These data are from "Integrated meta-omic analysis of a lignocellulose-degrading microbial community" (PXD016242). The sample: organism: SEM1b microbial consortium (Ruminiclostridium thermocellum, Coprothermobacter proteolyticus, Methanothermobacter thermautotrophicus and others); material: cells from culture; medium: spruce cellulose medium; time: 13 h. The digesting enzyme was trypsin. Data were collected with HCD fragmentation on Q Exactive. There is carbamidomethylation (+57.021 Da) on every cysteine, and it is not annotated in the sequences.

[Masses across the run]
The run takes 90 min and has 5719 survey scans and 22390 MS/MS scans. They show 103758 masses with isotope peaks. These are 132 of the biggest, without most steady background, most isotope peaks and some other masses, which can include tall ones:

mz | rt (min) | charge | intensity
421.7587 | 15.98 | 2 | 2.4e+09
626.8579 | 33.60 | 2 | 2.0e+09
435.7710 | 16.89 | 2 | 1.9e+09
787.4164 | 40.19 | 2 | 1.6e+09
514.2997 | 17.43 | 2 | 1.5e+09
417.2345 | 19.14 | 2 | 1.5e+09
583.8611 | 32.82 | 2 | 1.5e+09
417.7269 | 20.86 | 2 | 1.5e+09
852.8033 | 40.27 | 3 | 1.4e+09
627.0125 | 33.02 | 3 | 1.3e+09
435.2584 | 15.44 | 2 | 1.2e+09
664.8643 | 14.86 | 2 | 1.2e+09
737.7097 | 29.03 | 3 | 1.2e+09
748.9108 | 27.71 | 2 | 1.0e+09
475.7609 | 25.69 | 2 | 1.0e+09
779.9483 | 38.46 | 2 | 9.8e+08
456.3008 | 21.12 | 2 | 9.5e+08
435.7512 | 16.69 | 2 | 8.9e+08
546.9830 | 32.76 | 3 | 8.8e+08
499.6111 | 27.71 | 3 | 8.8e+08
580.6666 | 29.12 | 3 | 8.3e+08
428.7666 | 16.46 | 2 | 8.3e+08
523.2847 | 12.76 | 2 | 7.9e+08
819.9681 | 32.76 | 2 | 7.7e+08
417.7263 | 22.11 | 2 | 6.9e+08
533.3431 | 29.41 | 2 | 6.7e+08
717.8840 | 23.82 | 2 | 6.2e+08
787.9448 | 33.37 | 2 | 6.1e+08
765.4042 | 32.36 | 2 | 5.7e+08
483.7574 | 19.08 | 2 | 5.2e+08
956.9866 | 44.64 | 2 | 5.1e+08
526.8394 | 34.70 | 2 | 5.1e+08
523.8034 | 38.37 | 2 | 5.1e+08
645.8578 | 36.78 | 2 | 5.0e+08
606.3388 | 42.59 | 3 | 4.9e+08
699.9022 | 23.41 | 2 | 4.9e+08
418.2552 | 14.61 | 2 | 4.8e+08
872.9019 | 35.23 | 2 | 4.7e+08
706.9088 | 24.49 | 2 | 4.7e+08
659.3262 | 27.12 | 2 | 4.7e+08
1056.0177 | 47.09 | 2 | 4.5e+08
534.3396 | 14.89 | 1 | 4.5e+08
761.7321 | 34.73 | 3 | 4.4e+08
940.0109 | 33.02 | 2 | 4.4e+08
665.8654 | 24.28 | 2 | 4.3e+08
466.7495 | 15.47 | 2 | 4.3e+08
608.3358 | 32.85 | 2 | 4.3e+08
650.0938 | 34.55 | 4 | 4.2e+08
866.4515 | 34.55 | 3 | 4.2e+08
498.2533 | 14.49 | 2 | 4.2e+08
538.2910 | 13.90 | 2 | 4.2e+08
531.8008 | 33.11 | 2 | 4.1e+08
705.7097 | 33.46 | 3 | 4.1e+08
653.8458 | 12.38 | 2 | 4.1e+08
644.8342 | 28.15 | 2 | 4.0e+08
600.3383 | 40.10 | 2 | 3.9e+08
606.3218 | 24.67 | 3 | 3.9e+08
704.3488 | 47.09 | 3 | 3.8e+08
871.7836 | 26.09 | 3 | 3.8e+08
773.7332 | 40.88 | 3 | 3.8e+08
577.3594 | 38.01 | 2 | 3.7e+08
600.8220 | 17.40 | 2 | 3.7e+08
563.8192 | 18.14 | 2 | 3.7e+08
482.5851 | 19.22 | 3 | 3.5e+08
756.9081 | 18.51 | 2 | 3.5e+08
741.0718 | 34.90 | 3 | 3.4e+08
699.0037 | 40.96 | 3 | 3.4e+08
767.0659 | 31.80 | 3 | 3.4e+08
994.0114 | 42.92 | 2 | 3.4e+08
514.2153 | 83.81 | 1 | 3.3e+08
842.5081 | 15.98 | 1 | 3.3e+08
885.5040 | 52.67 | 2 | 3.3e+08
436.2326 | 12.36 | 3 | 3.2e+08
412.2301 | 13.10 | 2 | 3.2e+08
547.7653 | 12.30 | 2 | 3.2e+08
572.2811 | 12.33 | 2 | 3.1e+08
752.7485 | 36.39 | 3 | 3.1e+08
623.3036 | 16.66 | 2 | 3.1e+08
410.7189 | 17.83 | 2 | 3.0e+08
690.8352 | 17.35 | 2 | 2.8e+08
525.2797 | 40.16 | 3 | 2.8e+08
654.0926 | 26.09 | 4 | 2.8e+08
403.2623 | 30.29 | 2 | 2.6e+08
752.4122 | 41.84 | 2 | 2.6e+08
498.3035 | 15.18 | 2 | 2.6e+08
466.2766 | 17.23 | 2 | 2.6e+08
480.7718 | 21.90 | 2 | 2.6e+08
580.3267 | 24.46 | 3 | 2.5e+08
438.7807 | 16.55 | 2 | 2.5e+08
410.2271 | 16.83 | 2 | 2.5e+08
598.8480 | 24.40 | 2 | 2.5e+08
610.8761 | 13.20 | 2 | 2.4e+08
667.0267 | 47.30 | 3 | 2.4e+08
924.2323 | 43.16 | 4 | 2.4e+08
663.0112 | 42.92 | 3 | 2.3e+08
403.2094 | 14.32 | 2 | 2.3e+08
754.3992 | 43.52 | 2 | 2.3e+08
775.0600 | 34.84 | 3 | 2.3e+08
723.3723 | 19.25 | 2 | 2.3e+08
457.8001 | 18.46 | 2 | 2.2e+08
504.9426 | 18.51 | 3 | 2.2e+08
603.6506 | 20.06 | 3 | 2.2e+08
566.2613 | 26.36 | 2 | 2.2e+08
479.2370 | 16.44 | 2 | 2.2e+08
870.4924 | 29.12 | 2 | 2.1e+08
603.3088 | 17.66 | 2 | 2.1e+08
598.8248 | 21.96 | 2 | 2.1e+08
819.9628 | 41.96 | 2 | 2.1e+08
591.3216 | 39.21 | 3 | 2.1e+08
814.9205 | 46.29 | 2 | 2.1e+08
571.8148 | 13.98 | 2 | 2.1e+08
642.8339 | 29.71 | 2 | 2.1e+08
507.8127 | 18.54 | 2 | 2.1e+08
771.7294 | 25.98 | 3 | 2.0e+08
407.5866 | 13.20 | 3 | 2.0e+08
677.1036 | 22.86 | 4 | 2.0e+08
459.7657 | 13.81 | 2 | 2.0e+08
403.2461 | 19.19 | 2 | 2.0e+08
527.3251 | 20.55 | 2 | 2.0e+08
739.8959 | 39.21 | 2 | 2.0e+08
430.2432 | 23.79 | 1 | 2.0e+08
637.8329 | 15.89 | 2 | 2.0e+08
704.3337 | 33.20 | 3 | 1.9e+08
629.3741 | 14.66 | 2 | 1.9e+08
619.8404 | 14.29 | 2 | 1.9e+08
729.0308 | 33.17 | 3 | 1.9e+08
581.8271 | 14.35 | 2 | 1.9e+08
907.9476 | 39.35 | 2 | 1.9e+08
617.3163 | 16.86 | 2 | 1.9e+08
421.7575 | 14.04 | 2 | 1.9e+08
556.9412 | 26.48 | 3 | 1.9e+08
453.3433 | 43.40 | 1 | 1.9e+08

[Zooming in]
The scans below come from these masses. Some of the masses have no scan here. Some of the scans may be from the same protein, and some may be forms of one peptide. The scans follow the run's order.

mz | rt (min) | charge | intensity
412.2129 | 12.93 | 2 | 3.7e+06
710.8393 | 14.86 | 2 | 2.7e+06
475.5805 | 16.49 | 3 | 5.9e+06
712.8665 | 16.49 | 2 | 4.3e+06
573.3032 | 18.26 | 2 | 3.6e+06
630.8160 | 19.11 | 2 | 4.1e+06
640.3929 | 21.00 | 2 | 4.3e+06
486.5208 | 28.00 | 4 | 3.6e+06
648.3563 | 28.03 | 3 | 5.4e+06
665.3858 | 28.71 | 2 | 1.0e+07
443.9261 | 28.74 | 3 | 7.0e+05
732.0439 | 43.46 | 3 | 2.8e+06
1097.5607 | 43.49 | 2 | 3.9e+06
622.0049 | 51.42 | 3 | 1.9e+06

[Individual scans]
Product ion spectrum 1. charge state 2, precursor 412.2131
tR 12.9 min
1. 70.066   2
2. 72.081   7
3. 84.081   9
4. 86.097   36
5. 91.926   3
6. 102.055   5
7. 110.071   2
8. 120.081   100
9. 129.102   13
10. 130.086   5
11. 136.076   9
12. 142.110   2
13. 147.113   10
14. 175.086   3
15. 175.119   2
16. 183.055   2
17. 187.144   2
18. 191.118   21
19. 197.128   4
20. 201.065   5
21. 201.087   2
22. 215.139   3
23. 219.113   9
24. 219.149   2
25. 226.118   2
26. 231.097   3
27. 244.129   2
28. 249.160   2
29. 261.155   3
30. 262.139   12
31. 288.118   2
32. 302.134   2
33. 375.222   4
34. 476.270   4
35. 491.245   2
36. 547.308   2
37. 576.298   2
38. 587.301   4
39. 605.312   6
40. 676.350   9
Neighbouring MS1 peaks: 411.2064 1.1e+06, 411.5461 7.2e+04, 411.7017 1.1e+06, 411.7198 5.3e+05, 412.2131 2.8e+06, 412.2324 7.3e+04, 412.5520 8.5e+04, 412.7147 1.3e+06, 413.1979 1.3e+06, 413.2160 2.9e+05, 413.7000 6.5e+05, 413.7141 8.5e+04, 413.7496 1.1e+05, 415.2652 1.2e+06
Plausible peptides:
1. FAETLDK - 99%
Annotation: {"84.081": "immonium K-17", "86.097": "immonium L/I", "102.055": "immonium E", "120.081": "immonium F", "129.102": "y1-18", "130.086": "y1-17", "147.113": "y1", "187.144": "internal TL-28", "191.118": "a2", "197.128": "internal TL-18", "201.087": "internal AE", "215.139": "internal TL", "219.113": "b2", "231.097": "internal ET", "244.129": "y2-18", "262.139": "y2", "302.134": "internal AET", "375.222": "y3", "476.270": "y4", "587.301": "y5-18", "605.312": "y5", "676.350": "y6"}

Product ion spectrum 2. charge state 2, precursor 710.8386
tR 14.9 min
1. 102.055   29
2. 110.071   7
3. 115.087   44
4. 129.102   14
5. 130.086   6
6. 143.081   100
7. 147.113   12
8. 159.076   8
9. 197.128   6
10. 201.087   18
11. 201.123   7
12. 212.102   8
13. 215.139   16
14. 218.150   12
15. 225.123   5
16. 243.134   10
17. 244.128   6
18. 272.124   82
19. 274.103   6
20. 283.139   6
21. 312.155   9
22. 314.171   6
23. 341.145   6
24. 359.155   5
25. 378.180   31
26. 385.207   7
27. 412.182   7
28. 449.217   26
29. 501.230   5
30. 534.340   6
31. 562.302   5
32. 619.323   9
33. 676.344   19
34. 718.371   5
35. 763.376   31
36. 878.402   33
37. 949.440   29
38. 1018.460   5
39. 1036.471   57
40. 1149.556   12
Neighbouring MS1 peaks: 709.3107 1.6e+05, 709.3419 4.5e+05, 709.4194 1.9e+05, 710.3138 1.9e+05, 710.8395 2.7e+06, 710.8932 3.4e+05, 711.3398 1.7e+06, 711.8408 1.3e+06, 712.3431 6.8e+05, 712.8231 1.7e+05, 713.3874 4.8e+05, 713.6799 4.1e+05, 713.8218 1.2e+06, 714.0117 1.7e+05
Plausible peptides:
1. AAELSADSGGLACAK - 99%
Annotation: {"102.055": "immonium E", "115.087": "a2", "129.102": "y1-18", "130.086": "y1-17", "143.081": "b2", "147.113": "y1", "159.076": "internal SA", "201.087": "internal AE", "201.123": "y2-17", "215.139": "internal EL-28", "218.150": "y2", "225.123": "internal EL-18", "243.134": "internal EL", "244.128": "a3", "272.124": "b3", "274.103": "internal SAD", "314.171": "internal AEL", "378.180": "y3", "385.207": "b4", "449.217": "y4", "562.302": "y5", "619.323": "y6", "676.344": "y7", "763.376": "y8", "878.402": "y9", "949.440": "y10", "1018.460": "y11-18", "1036.471": "y11", "1149.556": "y12"}

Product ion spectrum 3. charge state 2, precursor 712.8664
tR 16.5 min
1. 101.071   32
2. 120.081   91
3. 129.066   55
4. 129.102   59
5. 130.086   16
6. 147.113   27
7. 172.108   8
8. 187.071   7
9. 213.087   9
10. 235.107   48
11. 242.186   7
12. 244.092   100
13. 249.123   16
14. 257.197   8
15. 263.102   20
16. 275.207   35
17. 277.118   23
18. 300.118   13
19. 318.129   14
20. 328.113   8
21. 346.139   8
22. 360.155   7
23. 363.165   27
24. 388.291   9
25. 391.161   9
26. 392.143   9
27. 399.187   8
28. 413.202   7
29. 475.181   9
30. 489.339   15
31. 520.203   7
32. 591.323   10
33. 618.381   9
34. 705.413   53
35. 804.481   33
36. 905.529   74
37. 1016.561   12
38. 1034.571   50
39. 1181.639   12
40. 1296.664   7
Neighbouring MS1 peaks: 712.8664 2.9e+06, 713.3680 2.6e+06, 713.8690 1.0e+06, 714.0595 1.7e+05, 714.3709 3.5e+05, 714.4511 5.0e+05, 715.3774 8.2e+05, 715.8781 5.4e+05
Plausible peptides:
1. GADFETVSETIKK - 99%
Annotation: {"101.071": "a2", "120.081": "immonium F", "129.066": "b2", "129.102": "y1-18", "130.086": "y1-17", "147.113": "y1", "187.071": "internal AD", "235.107": "internal DF-28", "242.186": "internal IK", "244.092": "b3", "249.123": "internal FE-28", "257.197": "y2-18", "263.102": "internal DF", "275.207": "y2", "277.118": "internal FE", "300.118": "internal SET-18", "318.129": "internal SET", "363.165": "a4", "388.291": "y3", "391.161": "b4", "392.143": "internal DFE", "489.339": "y4", "520.203": "b5", "591.323": "y10^2", "618.381": "y5", "705.413": "y6", "804.481": "y7", "905.529": "y8", "1016.561": "y9-18", "1034.571": "y9", "1181.639": "y10", "1296.664": "y11"}

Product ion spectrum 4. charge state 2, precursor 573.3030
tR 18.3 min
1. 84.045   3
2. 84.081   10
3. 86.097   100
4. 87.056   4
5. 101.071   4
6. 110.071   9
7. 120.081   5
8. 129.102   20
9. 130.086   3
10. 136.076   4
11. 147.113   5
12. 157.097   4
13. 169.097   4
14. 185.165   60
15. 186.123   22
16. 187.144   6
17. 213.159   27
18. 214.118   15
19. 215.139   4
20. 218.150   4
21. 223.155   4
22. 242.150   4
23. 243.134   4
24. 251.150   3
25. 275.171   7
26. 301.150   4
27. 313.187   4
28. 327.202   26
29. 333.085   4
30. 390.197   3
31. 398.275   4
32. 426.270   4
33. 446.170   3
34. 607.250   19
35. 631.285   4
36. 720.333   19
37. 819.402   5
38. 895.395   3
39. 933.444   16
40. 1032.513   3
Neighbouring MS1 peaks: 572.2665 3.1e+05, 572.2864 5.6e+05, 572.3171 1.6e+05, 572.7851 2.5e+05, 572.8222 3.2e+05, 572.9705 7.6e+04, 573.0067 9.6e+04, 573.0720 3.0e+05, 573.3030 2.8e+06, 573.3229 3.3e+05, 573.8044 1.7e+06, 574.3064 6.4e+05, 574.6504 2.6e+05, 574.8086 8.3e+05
Plausible peptides:
1. IVNVLGCDGKA - 99%
Annotation: {"84.081": "immonium K-17", "86.097": "immonium L/I", "87.056": "immonium N", "185.165": "a2", "186.123": "internal GK", "213.159": "b2", "214.118": "internal VN", "218.150": "y2", "275.171": "y3", "301.150": "internal DGK", "313.187": "internal VNV", "327.202": "b3", "333.085": "internal GCD", "390.197": "y4", "398.275": "a4", "426.270": "b4", "446.170": "internal LGCD", "607.250": "y6", "720.333": "y7", "819.402": "y8", "933.444": "y9", "1032.513": "y10"}

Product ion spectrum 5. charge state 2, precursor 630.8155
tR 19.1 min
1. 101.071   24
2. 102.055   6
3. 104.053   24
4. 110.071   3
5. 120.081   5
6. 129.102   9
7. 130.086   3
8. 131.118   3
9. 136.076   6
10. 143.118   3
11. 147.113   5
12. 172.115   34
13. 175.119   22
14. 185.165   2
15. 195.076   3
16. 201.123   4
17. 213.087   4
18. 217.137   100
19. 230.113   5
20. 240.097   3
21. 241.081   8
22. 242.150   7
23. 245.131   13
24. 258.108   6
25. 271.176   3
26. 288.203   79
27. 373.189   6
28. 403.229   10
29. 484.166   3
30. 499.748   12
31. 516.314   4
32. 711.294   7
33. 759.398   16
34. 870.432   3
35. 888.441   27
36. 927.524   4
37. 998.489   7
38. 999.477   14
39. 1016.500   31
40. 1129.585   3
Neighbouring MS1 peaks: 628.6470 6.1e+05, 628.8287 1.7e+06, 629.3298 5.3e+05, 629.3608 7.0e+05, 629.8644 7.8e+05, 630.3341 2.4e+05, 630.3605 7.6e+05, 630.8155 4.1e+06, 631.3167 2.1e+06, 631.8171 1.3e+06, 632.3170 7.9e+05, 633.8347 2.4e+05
Plausible peptides:
1. MIQEENLDIR - 99%
Annotation: {"101.071": "immonium Q", "102.055": "immonium E", "104.053": "immonium M", "175.119": "y1", "217.137": "a2", "230.113": "internal QE-28", "240.097": "internal QE-18", "242.150": "internal IQ", "245.131": "b2", "258.108": "internal QE", "271.176": "y2-17", "288.203": "y2", "373.189": "b3", "403.229": "y3", "499.748": "y8-18^2", "516.314": "y4", "759.398": "y6", "870.432": "y7-18", "888.441": "y7", "998.489": "y8-18", "999.477": "y8-17", "1016.500": "y8", "1129.585": "y9"}

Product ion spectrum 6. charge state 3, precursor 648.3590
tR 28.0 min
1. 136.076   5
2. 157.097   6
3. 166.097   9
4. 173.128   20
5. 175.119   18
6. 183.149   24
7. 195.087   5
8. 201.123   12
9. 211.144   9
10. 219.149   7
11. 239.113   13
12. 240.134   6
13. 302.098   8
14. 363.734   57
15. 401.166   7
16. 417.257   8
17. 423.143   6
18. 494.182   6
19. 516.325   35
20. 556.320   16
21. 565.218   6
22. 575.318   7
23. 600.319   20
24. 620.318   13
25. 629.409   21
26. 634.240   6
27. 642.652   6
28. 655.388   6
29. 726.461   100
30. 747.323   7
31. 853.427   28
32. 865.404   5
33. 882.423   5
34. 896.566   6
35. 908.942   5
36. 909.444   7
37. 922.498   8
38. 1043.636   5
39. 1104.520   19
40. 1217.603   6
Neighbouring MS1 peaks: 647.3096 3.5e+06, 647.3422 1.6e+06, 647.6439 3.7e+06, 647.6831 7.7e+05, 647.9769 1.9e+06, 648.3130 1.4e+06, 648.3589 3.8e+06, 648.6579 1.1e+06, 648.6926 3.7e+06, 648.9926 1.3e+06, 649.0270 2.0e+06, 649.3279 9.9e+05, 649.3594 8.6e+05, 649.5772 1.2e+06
Plausible peptides:
1. VGEDIEKEFGIPIVNKR - 99%
Annotation: {"157.097": "b2", "175.119": "y1", "183.149": "internal IP-28", "211.144": "internal IP", "302.098": "internal GED", "363.734": "y6^2", "401.166": "b4", "417.257": "y3", "516.325": "y4", "629.409": "y5", "726.461": "y6", "882.423": "b8-18", "896.566": "y8", "922.498": "y16^2", "1043.636": "y9", "1104.520": "b10", "1217.603": "b11"}

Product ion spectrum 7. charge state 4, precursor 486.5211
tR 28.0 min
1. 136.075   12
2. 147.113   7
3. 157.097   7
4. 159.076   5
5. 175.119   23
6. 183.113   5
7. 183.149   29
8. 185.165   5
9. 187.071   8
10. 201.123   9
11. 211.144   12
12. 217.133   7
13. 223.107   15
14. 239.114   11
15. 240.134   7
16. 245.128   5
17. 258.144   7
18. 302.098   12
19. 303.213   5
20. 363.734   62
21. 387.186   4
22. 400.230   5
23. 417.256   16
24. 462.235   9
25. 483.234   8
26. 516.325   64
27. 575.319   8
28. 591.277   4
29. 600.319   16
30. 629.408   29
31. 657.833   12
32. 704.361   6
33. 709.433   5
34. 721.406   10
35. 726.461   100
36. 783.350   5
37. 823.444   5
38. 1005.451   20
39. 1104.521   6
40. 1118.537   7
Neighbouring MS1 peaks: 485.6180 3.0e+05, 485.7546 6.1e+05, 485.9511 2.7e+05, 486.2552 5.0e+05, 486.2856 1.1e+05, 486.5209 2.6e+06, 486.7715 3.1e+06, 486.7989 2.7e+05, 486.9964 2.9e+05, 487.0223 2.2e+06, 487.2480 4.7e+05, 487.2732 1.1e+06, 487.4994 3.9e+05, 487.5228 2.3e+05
Same neutral mass as scan 6, at another charge and at about the same time. Recurring here: scan 6's b2, b10, y1, y3, y4, y5, y6 and y6^2.
Plausible peptides:
1. VGEDIEKEFGIPIVNKR - 99%
Annotation: {"157.097": "b2", "159.076": "internal GE-28", "175.119": "y1", "183.149": "internal IP-28", "187.071": "internal GE", "211.144": "internal IP", "258.144": "a3", "302.098": "internal GED", "303.213": "y2", "363.734": "y6^2", "387.186": "internal EKE", "400.230": "y3-17", "417.256": "y3", "462.235": "internal KEFG", "516.325": "y4", "629.408": "y5", "657.833": "b12^2", "709.433": "y6-17", "726.461": "y6", "1104.521": "b10"}

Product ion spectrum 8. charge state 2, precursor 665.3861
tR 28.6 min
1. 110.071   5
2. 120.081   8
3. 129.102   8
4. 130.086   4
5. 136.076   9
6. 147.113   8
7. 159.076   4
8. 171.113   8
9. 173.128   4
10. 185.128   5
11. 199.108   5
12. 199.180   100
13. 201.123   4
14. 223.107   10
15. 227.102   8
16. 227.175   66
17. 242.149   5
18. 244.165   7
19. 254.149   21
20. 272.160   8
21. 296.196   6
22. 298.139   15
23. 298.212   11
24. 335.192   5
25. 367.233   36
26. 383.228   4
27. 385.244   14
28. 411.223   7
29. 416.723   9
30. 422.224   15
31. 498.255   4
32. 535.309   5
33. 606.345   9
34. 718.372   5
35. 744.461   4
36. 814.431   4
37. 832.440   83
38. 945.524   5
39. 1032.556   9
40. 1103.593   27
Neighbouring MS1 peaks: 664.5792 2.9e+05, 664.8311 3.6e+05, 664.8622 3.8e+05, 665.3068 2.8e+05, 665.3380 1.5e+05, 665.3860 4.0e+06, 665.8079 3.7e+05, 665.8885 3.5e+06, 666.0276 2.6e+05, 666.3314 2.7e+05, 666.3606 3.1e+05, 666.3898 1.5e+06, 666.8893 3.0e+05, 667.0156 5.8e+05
Plausible peptides:
1. LIASIPEALSSTK - 99%
Annotation: {"129.102": "y1-18", "130.086": "y1-17", "147.113": "y1", "159.076": "internal AS", "173.128": "internal SI-28", "185.128": "internal IA", "199.108": "internal PE-28", "199.180": "a2", "201.123": "internal SI", "227.102": "internal PE", "227.175": "b2", "254.149": "internal IAS-18", "272.160": "internal IAS", "298.139": "internal PEA", "298.212": "b3", "335.192": "y3", "367.233": "b4-18", "385.244": "b4", "411.223": "internal IPEA", "416.723": "y8^2", "422.224": "y4", "498.255": "internal PEALS", "535.309": "y5", "606.345": "y6", "814.431": "y8-18", "832.440": "y8", "945.524": "y9", "1032.556": "y10", "1103.593": "y11"}

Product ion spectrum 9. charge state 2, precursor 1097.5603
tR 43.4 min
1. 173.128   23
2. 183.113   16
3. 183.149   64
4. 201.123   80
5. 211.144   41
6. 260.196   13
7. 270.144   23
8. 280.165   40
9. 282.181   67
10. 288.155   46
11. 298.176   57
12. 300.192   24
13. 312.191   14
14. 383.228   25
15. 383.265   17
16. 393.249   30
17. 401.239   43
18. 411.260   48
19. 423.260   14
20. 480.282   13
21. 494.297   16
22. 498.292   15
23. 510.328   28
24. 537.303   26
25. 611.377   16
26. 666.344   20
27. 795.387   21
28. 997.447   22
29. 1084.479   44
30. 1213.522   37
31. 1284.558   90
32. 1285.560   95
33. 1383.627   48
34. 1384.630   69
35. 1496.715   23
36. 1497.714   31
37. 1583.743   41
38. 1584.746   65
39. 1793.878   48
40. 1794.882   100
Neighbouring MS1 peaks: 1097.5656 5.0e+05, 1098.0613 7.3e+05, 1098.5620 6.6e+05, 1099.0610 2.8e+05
Plausible peptides:
1. ISVTPISLVAESSDEENYIK - 99%
Annotation: {"173.128": "a2", "183.113": "b2-18", "183.149": "internal PI-28", "201.123": "b2", "211.144": "internal PI", "260.196": "y2", "270.144": "internal SVT-18", "280.165": "internal VTP-18", "282.181": "b3-18", "288.155": "internal SVT", "298.176": "internal VTP", "300.192": "b3", "312.191": "internal TPI", "383.228": "b4-18", "401.239": "b4", "411.260": "internal VTPI", "423.260": "y3", "480.282": "b5-18", "498.292": "b5", "510.328": "internal PISLV", "537.303": "y4", "611.377": "b6", "666.344": "y5", "795.387": "y6", "997.447": "y8", "1084.479": "y9", "1213.522": "y10", "1284.558": "y11", "1285.560": "y11 iso1", "1383.627": "y12", "1384.630": "y12 iso1", "1496.715": "y13", "1497.714": "y13 iso1", "1583.743": "y14", "1584.746": "y14 iso1", "1793.878": "y16", "1794.882": "y16 iso1"}

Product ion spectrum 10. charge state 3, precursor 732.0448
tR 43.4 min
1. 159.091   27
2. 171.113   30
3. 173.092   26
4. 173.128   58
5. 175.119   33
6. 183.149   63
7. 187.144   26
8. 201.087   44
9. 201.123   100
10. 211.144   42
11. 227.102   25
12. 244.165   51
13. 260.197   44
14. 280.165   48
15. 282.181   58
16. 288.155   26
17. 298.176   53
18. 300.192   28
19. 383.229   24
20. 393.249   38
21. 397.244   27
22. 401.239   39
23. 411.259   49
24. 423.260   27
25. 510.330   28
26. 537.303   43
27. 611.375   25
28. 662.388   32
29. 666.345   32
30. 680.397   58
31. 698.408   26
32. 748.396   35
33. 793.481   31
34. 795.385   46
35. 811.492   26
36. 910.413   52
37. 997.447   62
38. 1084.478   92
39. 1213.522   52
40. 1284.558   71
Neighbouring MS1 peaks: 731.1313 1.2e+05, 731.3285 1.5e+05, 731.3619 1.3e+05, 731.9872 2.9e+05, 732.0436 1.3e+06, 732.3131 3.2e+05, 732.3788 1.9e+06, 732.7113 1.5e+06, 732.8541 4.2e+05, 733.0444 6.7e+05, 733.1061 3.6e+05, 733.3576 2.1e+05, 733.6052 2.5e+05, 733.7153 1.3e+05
The same neutral mass as scan 9, at another charge and at about the same time. Shared peaks include scan 9's y3, y4, y5, y6, y8, y9, y10 and y11.
Plausible peptides:
1. ISVTPISLVAESSDEENYIK - 99%
Annotation: {"171.113": "internal VA", "173.092": "internal AE-28", "173.128": "a2", "183.149": "internal PI-28", "201.087": "internal AE", "201.123": "b2", "211.144": "internal PI", "260.197": "y2", "280.165": "internal VTP-18", "282.181": "b3-18", "288.155": "internal SVT", "298.176": "internal VTP", "300.192": "b3", "383.229": "b4-18", "401.239": "b4", "411.259": "internal VTPI", "423.260": "y3", "510.330": "internal PISLV", "537.303": "y4", "611.375": "b6", "666.345": "y5", "680.397": "b7-18", "698.408": "b7", "793.481": "b8-18", "795.385": "y6", "811.492": "b8", "910.413": "y7", "997.447": "y8", "1084.478": "y9", "1213.522": "y10", "1284.558": "y11"}

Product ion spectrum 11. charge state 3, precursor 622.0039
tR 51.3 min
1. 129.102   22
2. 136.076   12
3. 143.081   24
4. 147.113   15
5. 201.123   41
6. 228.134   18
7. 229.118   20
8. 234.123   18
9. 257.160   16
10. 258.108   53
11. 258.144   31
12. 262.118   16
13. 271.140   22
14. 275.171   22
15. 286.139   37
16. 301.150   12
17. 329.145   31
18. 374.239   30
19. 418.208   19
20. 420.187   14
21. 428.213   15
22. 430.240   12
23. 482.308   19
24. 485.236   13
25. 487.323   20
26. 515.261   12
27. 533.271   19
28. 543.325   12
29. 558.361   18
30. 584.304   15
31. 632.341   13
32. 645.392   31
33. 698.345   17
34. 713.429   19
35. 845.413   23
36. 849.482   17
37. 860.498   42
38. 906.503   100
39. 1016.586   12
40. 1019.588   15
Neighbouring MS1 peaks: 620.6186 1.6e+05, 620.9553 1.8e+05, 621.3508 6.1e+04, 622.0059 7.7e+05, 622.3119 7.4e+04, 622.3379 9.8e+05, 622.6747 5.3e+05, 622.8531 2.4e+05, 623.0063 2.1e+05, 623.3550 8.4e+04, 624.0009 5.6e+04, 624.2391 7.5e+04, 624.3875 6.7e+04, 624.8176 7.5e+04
Plausible peptides:
1. AADAVGVNFIGGFSALVQK - 99%
Annotation: {"129.102": "y1-18", "143.081": "b2", "147.113": "y1", "228.134": "internal VQ", "234.123": "internal NF-28", "257.160": "y2-18", "258.108": "b3", "258.144": "y2-17", "262.118": "internal NF", "271.140": "internal GVN", "275.171": "y2", "286.139": "internal DAV", "301.150": "a4", "329.145": "b4", "374.239": "y3", "418.208": "internal GVNF", "428.213": "b5", "485.236": "b6", "487.323": "y4", "558.361": "y5", "584.304": "b7", "632.341": "y12-17^2", "645.392": "y6", "698.345": "b8", "845.413": "b9", "849.482": "y8", "906.503": "y9", "1019.588": "y10"}

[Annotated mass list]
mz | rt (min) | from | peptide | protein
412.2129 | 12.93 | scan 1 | FAETLDK | Cthe_0410
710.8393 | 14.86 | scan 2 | AAELSADSGGLACAK | Cthe_0410
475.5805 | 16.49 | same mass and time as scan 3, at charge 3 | GADFETVSETIKK | Cthe_0410
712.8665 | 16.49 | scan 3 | GADFETVSETIKK | Cthe_0410
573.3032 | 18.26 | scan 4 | IVNVLGCDGKA | Fructose-bisphosphate aldolase (A3DCA8)
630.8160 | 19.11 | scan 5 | MIQEENLDIR | Cthe_0410
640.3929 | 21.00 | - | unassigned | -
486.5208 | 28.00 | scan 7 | VGEDIEKEFGIPIVNKR | Cthe_0410
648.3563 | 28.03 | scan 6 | VGEDIEKEFGIPIVNKR | Cthe_0410
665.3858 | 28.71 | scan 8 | LIASIPEALSSTK | Cthe_0410
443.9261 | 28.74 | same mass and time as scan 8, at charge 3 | LIASIPEALSSTK | Cthe_0410
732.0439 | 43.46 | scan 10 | ISVTPISLVAESSDEENYIK | Cthe_0410
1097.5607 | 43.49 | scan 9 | ISVTPISLVAESSDEENYIK | Cthe_0410
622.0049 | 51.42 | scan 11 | AADAVGVNFIGGFSALVQK | Cthe_0410

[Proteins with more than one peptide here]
- Scans 1, 2, 3, 5, 6, 7, 8, 9, 10 and 11: 8 peptides of UPF0210 protein Cthe_0410 (Cthe_0410, A3DCG9, Acetivibrio thermocellus). These scans cover residues 13-22, 59-121, 130-142, 172-186 and 233-245 of its 452 residues.